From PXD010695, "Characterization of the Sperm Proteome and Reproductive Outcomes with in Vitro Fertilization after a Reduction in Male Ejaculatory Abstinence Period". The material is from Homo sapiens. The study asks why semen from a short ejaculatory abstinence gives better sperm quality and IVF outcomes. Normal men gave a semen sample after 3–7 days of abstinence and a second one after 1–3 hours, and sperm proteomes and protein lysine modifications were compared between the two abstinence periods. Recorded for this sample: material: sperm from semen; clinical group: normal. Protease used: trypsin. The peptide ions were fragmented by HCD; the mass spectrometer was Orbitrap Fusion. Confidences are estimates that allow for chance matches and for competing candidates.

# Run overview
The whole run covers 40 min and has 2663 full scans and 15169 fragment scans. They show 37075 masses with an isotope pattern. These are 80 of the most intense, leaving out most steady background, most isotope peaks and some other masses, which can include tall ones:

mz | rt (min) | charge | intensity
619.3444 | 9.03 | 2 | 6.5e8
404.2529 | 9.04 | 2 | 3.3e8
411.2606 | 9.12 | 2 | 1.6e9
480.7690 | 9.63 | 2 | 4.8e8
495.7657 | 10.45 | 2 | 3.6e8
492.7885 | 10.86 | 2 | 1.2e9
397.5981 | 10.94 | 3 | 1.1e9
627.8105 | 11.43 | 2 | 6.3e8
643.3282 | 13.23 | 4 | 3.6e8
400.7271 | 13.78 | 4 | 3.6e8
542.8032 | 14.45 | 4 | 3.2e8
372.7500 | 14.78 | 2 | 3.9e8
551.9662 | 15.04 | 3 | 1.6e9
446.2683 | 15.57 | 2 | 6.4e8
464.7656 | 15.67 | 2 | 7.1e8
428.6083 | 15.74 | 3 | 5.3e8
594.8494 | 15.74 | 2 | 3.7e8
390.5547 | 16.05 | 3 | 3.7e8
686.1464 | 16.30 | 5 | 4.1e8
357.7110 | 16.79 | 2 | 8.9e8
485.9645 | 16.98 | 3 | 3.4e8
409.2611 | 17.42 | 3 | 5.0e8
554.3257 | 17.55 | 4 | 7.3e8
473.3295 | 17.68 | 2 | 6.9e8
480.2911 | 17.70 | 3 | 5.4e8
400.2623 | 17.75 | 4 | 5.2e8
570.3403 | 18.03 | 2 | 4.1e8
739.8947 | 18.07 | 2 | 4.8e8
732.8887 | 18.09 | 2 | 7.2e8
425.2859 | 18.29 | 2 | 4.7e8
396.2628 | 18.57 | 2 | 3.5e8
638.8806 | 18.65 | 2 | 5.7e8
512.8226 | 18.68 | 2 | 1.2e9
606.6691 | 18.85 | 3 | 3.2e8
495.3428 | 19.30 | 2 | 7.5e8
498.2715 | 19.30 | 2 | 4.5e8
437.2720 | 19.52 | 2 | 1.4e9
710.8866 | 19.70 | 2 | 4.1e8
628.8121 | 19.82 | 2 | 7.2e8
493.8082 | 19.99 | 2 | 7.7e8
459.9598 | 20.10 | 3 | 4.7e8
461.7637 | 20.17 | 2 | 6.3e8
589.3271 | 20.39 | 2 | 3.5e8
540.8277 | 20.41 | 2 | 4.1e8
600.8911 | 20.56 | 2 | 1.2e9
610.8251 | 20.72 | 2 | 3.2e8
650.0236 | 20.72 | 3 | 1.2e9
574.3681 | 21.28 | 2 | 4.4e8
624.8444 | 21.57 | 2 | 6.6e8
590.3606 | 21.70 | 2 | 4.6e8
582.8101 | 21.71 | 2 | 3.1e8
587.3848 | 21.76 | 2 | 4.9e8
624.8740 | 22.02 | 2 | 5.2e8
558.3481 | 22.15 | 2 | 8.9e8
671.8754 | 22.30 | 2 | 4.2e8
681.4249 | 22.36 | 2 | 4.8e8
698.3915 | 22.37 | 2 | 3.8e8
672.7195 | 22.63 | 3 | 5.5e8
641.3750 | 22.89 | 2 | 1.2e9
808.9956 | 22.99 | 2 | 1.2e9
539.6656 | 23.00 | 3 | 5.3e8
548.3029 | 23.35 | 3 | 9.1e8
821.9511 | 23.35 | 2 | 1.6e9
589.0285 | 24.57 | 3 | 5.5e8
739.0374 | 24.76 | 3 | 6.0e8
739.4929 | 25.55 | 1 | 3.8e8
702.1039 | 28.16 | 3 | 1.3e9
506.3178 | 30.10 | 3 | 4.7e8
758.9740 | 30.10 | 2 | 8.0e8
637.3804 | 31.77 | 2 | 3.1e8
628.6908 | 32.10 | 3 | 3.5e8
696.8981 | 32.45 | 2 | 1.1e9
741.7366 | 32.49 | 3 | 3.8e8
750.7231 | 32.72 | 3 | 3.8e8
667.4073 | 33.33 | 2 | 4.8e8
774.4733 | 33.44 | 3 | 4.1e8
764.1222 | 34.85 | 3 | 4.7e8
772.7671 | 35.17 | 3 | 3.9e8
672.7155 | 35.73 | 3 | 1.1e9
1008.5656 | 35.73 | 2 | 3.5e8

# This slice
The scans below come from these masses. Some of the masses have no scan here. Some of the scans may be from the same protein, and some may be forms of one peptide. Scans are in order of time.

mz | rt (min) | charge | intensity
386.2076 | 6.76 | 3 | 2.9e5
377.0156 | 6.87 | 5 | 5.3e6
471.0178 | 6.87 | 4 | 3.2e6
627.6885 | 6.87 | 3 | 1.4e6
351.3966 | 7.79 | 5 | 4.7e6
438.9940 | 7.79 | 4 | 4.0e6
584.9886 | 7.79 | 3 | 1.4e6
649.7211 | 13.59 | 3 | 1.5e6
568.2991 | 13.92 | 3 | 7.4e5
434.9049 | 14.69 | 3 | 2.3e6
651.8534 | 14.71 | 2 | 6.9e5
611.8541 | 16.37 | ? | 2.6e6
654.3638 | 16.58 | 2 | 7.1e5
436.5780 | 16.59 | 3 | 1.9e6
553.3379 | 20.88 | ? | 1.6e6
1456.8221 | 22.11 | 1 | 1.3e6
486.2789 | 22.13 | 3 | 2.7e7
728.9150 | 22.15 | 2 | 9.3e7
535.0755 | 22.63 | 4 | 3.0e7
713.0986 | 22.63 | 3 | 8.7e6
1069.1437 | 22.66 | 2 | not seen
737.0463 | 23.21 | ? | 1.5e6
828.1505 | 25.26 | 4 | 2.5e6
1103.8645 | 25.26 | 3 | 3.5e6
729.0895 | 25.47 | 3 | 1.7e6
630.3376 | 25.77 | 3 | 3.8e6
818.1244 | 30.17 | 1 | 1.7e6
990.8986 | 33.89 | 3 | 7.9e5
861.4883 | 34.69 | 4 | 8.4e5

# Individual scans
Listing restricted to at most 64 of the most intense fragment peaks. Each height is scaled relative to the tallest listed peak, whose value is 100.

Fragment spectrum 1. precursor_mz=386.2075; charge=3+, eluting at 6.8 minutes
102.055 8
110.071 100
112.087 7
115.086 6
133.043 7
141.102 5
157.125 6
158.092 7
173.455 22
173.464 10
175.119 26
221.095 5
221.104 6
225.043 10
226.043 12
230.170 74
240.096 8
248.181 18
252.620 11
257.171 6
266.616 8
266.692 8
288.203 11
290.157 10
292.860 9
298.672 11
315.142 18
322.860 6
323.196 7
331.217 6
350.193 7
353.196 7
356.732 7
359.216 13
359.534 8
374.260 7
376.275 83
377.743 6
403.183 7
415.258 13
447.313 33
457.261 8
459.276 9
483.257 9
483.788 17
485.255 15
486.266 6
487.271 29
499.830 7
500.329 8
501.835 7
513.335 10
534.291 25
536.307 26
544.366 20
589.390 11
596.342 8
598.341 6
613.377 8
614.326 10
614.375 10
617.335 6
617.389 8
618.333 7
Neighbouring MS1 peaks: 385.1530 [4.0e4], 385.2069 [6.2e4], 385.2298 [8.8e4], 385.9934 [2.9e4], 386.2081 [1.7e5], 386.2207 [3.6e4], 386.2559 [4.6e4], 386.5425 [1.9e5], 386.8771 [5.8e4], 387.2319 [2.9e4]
Peak labels: no assignments
Best hit: no peptide assigned

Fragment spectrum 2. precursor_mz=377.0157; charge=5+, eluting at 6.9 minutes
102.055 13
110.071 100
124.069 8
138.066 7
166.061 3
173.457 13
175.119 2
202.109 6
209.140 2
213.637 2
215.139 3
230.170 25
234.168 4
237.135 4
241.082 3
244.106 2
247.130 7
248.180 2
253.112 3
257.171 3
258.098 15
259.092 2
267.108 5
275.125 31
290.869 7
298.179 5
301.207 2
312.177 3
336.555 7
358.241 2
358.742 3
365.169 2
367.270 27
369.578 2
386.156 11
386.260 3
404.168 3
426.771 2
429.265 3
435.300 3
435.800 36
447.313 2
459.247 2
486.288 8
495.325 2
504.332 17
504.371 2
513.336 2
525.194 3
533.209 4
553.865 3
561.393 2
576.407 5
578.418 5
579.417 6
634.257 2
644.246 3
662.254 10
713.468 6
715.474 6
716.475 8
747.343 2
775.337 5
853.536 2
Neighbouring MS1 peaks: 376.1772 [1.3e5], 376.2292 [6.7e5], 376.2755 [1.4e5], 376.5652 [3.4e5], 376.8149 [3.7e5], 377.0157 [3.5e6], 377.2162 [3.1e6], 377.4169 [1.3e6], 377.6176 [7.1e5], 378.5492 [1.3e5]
Peak labels:
367.27: y2++
435.80: y3++
290.87: y3+++
504.33: y4++
336.56: y4+++
553.87: y5++
369.58: y5+++
275.13: b2
138.07: b2++
404.17: b3
533.21: b4
267.11: b4++
662.25: b5
775.34: b6
386.16: b3-H2O
644.25: b5-H2O
247.13: a2
634.26: a5
747.34: a6
209.14: int(VH-CO)
237.14: int(VH)
241.08: int(EE-H2O)
259.09: int(EE)
495.33: int(HK(+229.16))
525.19: int(HEEE)
102.06: imm(E)
110.07: imm(H)
230.17: cleaved tag
Best hit: HHEEEIVHHK(+229.16)K(+229.16) (99%)

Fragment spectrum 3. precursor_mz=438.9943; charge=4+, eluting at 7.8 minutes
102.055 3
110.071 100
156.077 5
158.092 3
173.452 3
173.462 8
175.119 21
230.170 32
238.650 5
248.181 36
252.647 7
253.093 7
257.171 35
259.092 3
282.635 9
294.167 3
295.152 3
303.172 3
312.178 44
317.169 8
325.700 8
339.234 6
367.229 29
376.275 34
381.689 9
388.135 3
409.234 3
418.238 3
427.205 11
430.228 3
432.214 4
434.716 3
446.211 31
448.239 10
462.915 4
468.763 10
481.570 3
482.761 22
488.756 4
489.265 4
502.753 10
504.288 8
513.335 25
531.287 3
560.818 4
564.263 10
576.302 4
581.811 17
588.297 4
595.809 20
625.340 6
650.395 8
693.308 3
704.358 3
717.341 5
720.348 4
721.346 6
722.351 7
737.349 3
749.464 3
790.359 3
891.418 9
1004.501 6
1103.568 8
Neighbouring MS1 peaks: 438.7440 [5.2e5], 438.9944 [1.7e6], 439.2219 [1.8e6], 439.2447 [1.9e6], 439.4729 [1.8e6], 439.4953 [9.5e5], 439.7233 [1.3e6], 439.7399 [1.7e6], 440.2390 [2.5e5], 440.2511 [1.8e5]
Peak labels:
376.28: y1
513.34: y2
257.17: y2++
650.40: y3
325.70: y3++
749.46: y4
560.82: y7++
625.34: y8++
462.92: y9+++
367.23: b1
504.29: b2
252.65: b2++
317.17: b3++
381.69: b4++
891.42: b5
446.21: b5++
1004.50: b6
502.75: b6++
1103.57: b7
339.23: a1
259.09: int(EE)
388.14: int(EEE)
102.06: imm(E)
110.07: imm(H)
230.17: cleaved tag
Best hit: (+229.16)-HHEEEIVHHK(+229.16) (99%)

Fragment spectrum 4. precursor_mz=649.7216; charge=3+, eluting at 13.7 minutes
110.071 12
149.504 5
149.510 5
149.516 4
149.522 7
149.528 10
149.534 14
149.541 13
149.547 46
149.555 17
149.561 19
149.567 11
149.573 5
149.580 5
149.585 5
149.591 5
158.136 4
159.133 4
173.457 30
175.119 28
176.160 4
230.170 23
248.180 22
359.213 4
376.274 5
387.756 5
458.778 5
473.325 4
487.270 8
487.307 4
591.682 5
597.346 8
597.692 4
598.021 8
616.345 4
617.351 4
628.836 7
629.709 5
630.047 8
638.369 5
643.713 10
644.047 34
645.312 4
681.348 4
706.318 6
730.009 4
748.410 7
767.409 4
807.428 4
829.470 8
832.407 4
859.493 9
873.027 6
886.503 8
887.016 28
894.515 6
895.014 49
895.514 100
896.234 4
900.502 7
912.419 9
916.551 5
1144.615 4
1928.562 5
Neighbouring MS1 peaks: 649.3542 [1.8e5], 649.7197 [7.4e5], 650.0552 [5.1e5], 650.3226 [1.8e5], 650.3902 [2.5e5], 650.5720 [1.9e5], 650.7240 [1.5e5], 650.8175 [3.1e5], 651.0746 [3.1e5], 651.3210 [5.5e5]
Peak labels:
175.12: y1
387.76: y4++
616.35: y8++
359.21: b1
916.55: b4
458.78: b4++
887.02: b9++
643.71: precursor-H2O+++
644.05: precursor-NH3+++
230.17: cleaved tag
Best hit: (+229.16)-EK(+229.16)AEQEK(+229.16)LER (95%)

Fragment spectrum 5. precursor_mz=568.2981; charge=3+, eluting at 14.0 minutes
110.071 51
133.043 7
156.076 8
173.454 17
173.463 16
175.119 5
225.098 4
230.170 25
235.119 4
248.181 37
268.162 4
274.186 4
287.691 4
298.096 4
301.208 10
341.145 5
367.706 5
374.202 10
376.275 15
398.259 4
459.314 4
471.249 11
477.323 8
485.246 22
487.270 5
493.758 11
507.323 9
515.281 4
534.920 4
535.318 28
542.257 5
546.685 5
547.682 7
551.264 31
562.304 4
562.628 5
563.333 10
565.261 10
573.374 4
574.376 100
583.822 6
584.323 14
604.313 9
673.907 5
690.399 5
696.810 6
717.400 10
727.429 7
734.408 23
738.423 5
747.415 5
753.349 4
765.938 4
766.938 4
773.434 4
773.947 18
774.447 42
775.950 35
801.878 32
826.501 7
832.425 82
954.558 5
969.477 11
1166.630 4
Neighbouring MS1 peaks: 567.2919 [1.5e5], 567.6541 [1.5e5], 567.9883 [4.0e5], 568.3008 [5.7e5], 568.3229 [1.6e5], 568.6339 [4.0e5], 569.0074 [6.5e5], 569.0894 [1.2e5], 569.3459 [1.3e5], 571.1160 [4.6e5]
Peak labels:
376.28: y1
477.32: y2
574.38: y3
287.69: y3++
734.41: y4
367.71: y4++
604.31: b4
717.40: b5
832.43: b6
969.48: b7
485.25: b7++
565.26: b8++
459.31: y2-H2O
562.63: precursor-NH3+++
298.10: int(HC(+57.02))
110.07: imm(H)
133.04: imm(C(cam))
230.17: cleaved tag
Best hit: (+229.16)-GETSLDHC(+57.02)PTK(+229.16) (99%)

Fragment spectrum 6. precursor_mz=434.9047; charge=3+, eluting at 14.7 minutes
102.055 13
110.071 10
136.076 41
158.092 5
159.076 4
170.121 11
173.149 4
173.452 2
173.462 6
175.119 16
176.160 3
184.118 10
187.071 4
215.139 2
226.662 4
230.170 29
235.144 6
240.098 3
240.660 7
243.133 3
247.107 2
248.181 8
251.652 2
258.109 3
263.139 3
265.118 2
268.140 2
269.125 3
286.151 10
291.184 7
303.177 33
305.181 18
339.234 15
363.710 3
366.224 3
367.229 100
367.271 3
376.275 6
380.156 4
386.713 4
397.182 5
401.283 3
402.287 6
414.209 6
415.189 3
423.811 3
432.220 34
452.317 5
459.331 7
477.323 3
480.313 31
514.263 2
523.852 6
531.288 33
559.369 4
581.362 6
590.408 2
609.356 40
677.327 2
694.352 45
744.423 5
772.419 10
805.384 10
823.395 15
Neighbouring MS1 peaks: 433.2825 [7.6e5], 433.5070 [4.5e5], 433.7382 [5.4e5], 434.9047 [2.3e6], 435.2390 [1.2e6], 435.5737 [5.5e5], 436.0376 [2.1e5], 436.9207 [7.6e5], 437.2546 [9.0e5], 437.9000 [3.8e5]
Peak labels:
175.12: y1
303.18: y2
432.22: y3
531.29: y4
694.35: y5
823.40: y6
367.23: b1
184.12: b1++
480.31: b2
240.66: b2++
609.36: b3
305.18: b3++
772.42: b4
386.71: b4++
158.09: y1-NH3
286.15: y2-NH3
414.21: y3-H2O
415.19: y3-NH3
514.26: y4-NH3
677.33: y5-NH3
805.38: y6-H2O
339.23: a1
452.32: a2
581.36: a3
744.42: a4
215.14: int(LE-CO)
235.14: int(YV-CO)
240.10: int(EQ-H2O)
243.13: int(LE)
258.11: int(EQ)
263.14: int(YV)
102.06: imm(E)
110.07: imm(H)
136.08: imm(Y)
230.17: cleaved tag
Best hit: (+229.16)-HLEYVEQR (99%)

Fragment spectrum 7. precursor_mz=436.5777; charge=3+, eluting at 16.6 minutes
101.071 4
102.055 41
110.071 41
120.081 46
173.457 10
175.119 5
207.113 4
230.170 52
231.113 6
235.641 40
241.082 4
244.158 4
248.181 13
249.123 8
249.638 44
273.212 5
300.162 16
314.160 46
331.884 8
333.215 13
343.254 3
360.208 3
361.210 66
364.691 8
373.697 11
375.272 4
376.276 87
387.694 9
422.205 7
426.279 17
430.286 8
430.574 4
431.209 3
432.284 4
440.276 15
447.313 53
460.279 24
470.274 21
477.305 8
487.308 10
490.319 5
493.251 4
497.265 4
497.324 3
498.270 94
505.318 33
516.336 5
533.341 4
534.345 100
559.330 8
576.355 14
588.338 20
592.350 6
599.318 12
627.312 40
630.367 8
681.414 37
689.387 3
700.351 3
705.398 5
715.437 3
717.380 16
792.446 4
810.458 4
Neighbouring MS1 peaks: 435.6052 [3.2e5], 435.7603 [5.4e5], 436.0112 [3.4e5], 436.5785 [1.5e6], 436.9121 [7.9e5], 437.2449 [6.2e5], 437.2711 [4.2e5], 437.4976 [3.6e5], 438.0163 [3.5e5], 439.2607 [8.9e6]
Peak labels:
376.28: y1
447.31: y2
534.35: y3
681.41: y4
810.46: y5
361.21: b1
498.27: b2
249.64: b2++
627.31: b3
314.16: b3++
387.69: b4++
431.21: b5++
430.29: y2-NH3
516.34: y3-H2O
792.45: y5-H2O
422.21: b5-H2O++
333.22: a1
470.27: a2
599.32: a3
430.57: precursor-H2O+++
102.06: imm(E)
110.07: imm(H)
120.08: imm(F)
230.17: cleaved tag
Best hit: (+229.16)-MHEFSAK(+229.16) (99%)

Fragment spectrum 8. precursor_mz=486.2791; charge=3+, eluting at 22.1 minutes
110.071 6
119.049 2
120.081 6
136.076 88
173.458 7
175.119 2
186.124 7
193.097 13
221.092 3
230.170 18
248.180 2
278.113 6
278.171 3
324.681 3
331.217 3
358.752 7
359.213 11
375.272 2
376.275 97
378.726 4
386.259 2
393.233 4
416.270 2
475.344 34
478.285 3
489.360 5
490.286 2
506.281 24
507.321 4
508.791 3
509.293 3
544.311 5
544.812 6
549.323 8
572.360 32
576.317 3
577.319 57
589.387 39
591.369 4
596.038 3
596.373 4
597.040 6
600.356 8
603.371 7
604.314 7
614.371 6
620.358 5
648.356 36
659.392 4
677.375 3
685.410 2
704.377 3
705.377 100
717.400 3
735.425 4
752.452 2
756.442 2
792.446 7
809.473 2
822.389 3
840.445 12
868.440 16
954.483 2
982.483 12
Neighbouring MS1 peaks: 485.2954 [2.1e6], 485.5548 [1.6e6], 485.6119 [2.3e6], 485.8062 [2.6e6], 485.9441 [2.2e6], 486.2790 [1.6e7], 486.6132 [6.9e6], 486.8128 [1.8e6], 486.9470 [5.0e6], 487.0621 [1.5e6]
Peak labels:
376.28: y1
475.34: y2
589.39: y3
752.45: y4
809.47: y5
359.21: b1
506.28: b2
577.32: b3
648.36: b4
705.38: b5
868.44: b6
982.48: b7
572.36: y3-NH3
735.43: y4-NH3
792.45: y5-NH3
331.22: a1
478.29: a2
549.32: a3
620.36: a4
840.45: a6
954.48: a7
193.10: int(GY-CO)
221.09: int(GY)
278.11: int(YN)
120.08: imm(F)
136.08: imm(Y)
230.17: cleaved tag
Best hit: (+229.16)-EFAAGYNVK(+229.16) (99%)

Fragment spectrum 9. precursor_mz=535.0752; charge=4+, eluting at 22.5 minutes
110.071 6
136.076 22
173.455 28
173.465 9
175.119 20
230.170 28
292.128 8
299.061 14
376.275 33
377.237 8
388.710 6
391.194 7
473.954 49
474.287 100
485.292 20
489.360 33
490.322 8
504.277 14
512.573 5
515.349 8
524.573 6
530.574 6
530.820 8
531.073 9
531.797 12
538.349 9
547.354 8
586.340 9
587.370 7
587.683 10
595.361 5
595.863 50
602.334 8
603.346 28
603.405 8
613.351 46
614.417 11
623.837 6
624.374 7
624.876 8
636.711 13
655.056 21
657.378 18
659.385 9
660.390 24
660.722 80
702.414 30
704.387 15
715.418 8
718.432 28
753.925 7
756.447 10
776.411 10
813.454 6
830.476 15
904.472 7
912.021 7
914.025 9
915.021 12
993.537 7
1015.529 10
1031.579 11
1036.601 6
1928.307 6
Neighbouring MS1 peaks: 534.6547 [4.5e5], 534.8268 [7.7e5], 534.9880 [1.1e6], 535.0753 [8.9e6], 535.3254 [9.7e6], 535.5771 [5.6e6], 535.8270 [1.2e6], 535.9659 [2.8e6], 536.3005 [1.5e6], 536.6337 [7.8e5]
Peak labels:
175.12: y1
474.29: y6++
531.80: y7++
473.95: y8+++
587.68: y11+++
377.24: b1
490.32: b2
603.41: b3
718.43: b4
538.35: b5++
595.86: b6++
624.37: b7++
704.39: b8++
753.93: b9++
655.06: b11+++
515.35: y2-NH3
614.42: y3-NH3
530.57: precursor-H2O++++
530.82: precursor-NH3++++
230.17: cleaved tag
531.07: precursor-NH3++++ M+1
624.88: b7++ M+1
Best hit: (+229.16)-FLIDK(+229.16)N(+0.98)GC(+57.02)VVK(+229.16)R (99%)

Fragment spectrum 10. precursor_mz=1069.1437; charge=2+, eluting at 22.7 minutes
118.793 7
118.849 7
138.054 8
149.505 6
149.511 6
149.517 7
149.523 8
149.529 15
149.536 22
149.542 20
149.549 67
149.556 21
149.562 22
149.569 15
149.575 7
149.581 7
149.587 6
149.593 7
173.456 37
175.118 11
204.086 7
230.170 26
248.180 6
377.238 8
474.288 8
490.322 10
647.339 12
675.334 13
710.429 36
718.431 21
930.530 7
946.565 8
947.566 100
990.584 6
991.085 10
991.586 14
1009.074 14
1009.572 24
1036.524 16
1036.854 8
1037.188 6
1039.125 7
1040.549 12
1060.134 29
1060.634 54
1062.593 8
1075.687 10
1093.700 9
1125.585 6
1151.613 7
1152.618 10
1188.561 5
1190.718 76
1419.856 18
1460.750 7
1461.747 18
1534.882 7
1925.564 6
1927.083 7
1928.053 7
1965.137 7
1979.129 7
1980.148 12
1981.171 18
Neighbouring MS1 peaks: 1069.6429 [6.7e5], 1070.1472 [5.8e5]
The same neutral mass as scan 9, in a different charge state and at about the same time. Shared peaks include scan 9's b1, b2, b4, y1 and y6++.
Peak labels:
175.12: y1
947.57: y6
474.29: y6++
1062.59: y7
1419.86: y8
710.43: y8++
1534.88: y9
377.24: b1
490.32: b2
718.43: b4
1075.69: b5
1190.72: b6
930.53: y6-NH3
1060.13: precursor-H2O++
1060.63: precursor-NH3++
230.17: cleaved tag
Best hit: (+229.16)-FLIDK(+229.16)N(+0.98)GC(+57.02)VVK(+229.16)R (99%)

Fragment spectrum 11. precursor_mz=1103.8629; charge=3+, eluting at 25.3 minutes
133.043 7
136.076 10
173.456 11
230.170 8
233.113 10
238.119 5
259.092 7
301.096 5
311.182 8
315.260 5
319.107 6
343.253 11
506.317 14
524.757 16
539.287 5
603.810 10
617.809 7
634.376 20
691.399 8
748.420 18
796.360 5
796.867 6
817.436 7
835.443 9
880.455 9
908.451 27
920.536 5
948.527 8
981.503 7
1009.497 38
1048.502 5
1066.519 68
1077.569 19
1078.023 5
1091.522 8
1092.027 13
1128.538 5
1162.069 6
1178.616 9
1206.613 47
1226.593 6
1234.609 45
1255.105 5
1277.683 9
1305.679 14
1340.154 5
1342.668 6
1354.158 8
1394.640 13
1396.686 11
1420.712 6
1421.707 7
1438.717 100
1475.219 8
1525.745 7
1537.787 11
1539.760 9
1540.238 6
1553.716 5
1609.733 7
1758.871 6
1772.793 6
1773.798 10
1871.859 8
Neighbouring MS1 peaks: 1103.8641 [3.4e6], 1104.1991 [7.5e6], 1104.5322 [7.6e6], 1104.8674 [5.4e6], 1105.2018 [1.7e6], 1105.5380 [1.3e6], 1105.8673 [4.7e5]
Peak labels:
233.11: y2
1128.54: y11
1438.72: y14
1537.79: y15
343.25: b1
506.32: b2
634.38: b3
691.40: b4
748.42: b5
908.45: b6
1009.50: b7
1066.52: b8
1234.61: b10
1394.64: b11
1609.73: b14
1772.79: b15
1871.86: b16
1091.52: b19++
1420.71: y14-H2O
1048.50: b8-H2O
315.26: a1
880.46: a6
981.50: a7
1206.61: a10
259.09: int(EE)
301.10: int(GC(+57.02)T-H2O)
311.18: int(PGR)
319.11: int(GC(+57.02)T)
133.04: imm(C(cam))
136.08: imm(Y)
230.17: cleaved tag
1092.03: b19++ M+1
1421.71: y14-H2O M+1
1773.80: b15 M+1
Best hit: (+229.16)-LYQGGC(+57.02)TGPAC(+57.02)GTGYVPGRPATGPTIEEVD (99%)

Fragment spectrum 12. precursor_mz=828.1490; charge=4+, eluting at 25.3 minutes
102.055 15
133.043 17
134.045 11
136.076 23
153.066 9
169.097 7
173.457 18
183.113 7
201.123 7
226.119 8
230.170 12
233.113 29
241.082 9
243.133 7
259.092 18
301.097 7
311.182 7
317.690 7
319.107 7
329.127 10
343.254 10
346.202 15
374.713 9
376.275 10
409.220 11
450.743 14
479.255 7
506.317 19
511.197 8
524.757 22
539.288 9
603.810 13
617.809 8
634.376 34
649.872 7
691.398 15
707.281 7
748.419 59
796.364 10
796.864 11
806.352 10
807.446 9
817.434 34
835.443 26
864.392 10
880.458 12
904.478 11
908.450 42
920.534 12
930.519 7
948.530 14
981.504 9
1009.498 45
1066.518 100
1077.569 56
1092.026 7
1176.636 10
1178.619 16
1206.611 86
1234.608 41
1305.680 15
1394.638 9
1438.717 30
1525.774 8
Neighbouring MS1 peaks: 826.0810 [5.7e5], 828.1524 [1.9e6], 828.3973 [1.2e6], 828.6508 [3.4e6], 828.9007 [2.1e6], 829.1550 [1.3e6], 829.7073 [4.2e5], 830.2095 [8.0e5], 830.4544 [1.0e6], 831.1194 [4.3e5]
The same neutral mass as scan 11, in a different charge state and at about the same time. The peaks in common include scan 11's b5, b6, b7, b8, b10, b11, y2 and y14.
Peak labels:
134.05: y1
233.11: y2
1438.72: y14
343.25: b1
506.32: b2
634.38: b3
691.40: b4
748.42: b5
908.45: b6
1009.50: b7
1066.52: b8
1234.61: b10
1394.64: b11
880.46: a6
981.50: a7
1206.61: a10
169.10: int(PA)
226.12: int(GPA)
241.08: int(EE-H2O)
243.13: int(IE)
259.09: int(EE)
301.10: int(GC(+57.02)T-H2O)
311.18: int(PGR)
319.11: int(GC(+57.02)T)
329.13: int(PAC(+57.02))
102.06: imm(E)
133.04: imm(C(cam))
136.08: imm(Y)
230.17: cleaved tag
Best hit: (+229.16)-LYQGGC(+57.02)TGPAC(+57.02)GTGYVPGRPATGPTIEEVD (90%)

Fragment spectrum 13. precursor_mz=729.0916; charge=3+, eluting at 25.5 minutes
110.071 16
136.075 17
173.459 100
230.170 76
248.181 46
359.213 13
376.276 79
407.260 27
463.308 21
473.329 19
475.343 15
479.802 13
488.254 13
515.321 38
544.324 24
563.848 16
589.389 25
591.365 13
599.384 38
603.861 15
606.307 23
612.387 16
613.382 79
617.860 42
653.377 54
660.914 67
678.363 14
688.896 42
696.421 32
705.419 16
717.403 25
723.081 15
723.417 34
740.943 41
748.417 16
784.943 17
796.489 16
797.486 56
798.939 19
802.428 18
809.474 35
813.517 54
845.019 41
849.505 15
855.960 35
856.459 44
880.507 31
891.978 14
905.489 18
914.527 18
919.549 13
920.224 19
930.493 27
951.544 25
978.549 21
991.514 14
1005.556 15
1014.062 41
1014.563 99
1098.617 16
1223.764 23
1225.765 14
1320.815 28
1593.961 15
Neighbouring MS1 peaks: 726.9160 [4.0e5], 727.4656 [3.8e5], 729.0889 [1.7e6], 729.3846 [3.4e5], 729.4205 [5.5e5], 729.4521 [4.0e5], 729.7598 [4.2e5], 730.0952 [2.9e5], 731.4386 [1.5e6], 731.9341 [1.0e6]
Relative to scan 8, the neutral mass is about 728.44 Da heavier. Recurring here: scan 8's b1, y1, y2, y3 and y5.
Peak labels:
376.28: y1
475.34: y2
589.39: y3
809.47: y5
880.51: y6
951.54: y7
1098.62: y8
849.51: y11++
359.21: b1
488.25: b2
479.80: b4++
544.32: b5++
617.86: b6++
653.38: b7++
688.90: b8++
717.40: b9++
798.94: b10++
855.96: b11++
905.49: b12++
723.08: precursor-H2O+++
723.42: precursor-NH3+++
136.08: imm(Y)
230.17: cleaved tag
856.46: b11++ M+1
Best hit: (+229.16)-EEIK(+229.16)EFAAGYNVK(+229.16) (99%)

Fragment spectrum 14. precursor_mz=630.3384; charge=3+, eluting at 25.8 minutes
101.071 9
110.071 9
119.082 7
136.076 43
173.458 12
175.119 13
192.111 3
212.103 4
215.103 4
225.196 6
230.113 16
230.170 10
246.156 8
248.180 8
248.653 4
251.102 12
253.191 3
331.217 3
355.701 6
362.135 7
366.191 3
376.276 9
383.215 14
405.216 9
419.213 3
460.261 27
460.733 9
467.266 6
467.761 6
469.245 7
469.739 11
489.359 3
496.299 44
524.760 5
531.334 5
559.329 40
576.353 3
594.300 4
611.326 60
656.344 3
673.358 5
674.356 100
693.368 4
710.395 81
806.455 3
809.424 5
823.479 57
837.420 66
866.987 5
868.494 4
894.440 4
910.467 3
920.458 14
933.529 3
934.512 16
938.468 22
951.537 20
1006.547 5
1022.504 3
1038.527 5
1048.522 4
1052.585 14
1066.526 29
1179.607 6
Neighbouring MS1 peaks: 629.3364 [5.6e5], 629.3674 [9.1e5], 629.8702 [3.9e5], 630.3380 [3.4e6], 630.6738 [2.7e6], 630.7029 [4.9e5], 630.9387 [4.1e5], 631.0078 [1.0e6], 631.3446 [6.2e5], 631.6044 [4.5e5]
Peak labels:
175.12: y1
246.16: y2
383.22: y3
192.11: y3++
496.30: y4
248.65: y4++
611.33: y5
710.40: y6
355.70: y6++
823.48: y7
951.54: y8
1052.59: y9
331.22: b1
460.26: b2
559.33: b3
674.36: b4
837.42: b5
938.47: b6
1066.53: b7
1179.61: b8
366.19: y3-NH3
594.30: y5-NH3
693.37: y6-NH3
806.46: y7-NH3
933.53: y8-H2O
934.51: y8-NH3
467.27: y8-H2O++
467.76: y8-NH3++
656.34: b4-H2O
920.46: b6-H2O
1048.52: b7-H2O
531.33: a3
809.42: a5
910.47: a6
1038.53: a7
212.10: int(TQ-H2O)
215.10: int(VN(+0.98))
230.11: int(TQ)
101.07: imm(Q)
110.07: imm(H)
136.08: imm(Y)
230.17: cleaved tag
Best hit: (+229.16)-TEVN(+0.98)YTQLVDLHAR (99%)

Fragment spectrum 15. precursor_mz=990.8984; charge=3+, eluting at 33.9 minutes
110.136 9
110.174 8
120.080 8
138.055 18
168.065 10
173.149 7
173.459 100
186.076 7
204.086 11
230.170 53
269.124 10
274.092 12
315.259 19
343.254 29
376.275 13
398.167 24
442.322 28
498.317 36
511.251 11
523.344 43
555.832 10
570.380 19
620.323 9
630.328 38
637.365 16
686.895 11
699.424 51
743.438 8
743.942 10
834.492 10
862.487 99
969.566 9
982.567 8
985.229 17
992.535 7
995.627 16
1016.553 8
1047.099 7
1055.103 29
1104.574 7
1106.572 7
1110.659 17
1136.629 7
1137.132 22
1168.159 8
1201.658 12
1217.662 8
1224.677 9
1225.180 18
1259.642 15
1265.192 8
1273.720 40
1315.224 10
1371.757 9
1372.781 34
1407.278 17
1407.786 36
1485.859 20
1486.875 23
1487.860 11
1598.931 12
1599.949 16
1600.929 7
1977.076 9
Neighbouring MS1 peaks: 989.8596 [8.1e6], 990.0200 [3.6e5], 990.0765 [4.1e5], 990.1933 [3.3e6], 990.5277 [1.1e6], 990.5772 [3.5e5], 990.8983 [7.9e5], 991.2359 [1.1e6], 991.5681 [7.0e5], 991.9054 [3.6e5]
Peak labels:
376.28: y1
523.34: y2
995.63: y4
498.32: y4++
1110.66: y5
555.83: y5++
1273.72: y6
637.37: y6++
1372.78: y7
686.90: y7++
1485.86: y8
743.44: y8++
1055.10: y14++
1136.63: y15++
1265.19: y17++
343.25: b1
442.32: b2
570.38: b3
699.42: b4
862.49: b5
1016.55: b7
1259.64: b9
1224.68: b17++
315.26: a1
834.49: a5
985.23: precursor-NH3+++
269.12: int(PGN)
398.17: int(PGNE)
511.25: int(PGNEL)
120.08: imm(F)
230.17: cleaved tag
743.94: y8++ M+1
1225.18: b17++ M+1
1486.88: y8 M+1
Best hit: (+229.16)-IVQEYPGNELLLVYDK(+229.16)DFK(+229.16) (99%)

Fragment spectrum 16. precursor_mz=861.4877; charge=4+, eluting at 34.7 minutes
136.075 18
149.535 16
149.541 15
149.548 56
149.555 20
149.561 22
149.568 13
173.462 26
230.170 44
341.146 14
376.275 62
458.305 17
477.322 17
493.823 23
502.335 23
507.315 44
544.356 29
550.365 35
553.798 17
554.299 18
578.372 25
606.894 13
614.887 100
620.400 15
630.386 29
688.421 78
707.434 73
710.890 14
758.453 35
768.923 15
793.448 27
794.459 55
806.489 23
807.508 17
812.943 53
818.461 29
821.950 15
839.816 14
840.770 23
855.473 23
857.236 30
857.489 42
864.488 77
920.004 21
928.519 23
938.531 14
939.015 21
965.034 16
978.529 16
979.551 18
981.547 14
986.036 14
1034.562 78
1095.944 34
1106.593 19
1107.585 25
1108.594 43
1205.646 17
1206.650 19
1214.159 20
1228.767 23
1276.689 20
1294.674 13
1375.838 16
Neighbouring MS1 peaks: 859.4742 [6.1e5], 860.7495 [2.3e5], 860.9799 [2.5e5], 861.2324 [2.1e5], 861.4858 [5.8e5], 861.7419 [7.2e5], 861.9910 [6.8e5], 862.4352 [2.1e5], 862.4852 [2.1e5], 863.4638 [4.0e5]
Peak labels:
502.34: y4
544.36: y7++
758.45: y11++
864.49: y13++
928.52: y14++
986.04: y15++
1034.56: y16++
458.31: b4++
493.82: b5++
550.37: b6++
1228.77: b7
614.89: b7++
1375.84: b8
688.42: b8++
794.46: b10++
920.00: y14-NH3++
857.24: precursor-NH3++++
341.15: int(PDQ)
230.17: cleaved tag
857.49: precursor-NH3++++ M+1
Best hit: (+229.16)-IK(+229.16)SQALEFPDQPDIAEDLK(+229.16)DLITR (90%)

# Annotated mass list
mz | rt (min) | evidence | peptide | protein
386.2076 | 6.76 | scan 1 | unlabelled | -
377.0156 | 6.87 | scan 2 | HHEEEIVHHK(+229.16)K(+229.16) | ATP5IF1
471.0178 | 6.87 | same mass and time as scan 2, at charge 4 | HHEEEIVHHK(+229.16)K(+229.16) | ATP5IF1
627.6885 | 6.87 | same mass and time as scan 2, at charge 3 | HHEEEIVHHK(+229.16)K(+229.16) | ATP5IF1
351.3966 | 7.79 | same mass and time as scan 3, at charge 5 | (+229.16)-HHEEEIVHHK(+229.16) | ATP5IF1
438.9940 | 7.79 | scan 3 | (+229.16)-HHEEEIVHHK(+229.16) | ATP5IF1
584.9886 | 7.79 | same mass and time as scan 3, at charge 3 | (+229.16)-HHEEEIVHHK(+229.16) | ATP5IF1
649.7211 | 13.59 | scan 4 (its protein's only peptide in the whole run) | (+229.16)-EK(+229.16)AEQEK(+229.16)LER | DIAPH2 (rests on one peptide)
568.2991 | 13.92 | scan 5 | (+229.16)-GETSLDHC(+57.02)PTK(+229.16) | DNAI3
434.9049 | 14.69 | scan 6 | (+229.16)-HLEYVEQR | DNAI3
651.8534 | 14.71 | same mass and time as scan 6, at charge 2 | (+229.16)-HLEYVEQR | DNAI3
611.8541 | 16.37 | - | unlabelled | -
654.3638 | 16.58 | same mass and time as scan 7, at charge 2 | (+229.16)-MHEFSAK(+229.16) | GPX4
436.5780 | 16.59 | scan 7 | (+229.16)-MHEFSAK(+229.16) | GPX4
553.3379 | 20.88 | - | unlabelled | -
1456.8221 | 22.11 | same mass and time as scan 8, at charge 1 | (+229.16)-EFAAGYNVK(+229.16) | GPX4
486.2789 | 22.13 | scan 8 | (+229.16)-EFAAGYNVK(+229.16) | GPX4
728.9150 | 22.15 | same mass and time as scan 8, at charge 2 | (+229.16)-EFAAGYNVK(+229.16) | GPX4
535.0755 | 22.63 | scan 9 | (+229.16)-FLIDK(+229.16)N(+0.98)GC(+57.02)VVK(+229.16)R | GPX4
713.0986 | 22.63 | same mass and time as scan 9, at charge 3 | (+229.16)-FLIDK(+229.16)N(+0.98)GC(+57.02)VVK(+229.16)R | GPX4
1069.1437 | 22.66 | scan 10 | (+229.16)-FLIDK(+229.16)N(+0.98)GC(+57.02)VVK(+229.16)R | GPX4
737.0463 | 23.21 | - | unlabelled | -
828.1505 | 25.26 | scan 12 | (+229.16)-LYQGGC(+57.02)TGPAC(+57.02)GTGYVPGRPATGPTIEEVD | HSPA1L
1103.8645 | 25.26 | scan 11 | (+229.16)-LYQGGC(+57.02)TGPAC(+57.02)GTGYVPGRPATGPTIEEVD | HSPA1L
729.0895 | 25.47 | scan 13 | (+229.16)-EEIK(+229.16)EFAAGYNVK(+229.16) | GPX4
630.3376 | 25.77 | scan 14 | (+229.16)-TEVN(+0.98)YTQLVDLHAR | GPX4
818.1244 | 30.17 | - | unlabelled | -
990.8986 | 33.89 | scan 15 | (+229.16)-IVQEYPGNELLLVYDK(+229.16)DFK(+229.16) | DNAI3
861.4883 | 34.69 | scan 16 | (+229.16)-IK(+229.16)SQALEFPDQPDIAEDLK(+229.16)DLITR | CAMKK2

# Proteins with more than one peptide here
- Scans 2 and 3: 2 peptides of ATPase inhibitor, mitochondrial (ATP5IF1, Q9UII2). These scans cover residues 73-83 of its 106 residues.
- Scans 5, 6 and 15: 3 peptides of Dynein axonemal intermediate chain 3 (DNAI3, Q8IWG1). These scans cover residues 93-111, 572-582 and 817-824 of its 891 residues.
- Scans 7, 8, 9, 10, 13 and 14: 5 peptides of Phospholipid hydroperoxide glutathione peroxidase GPX4 (GPX4, P36969). These scans cover residues 41-47, 76-89, 114-126 and 168-179 of its 197 residues.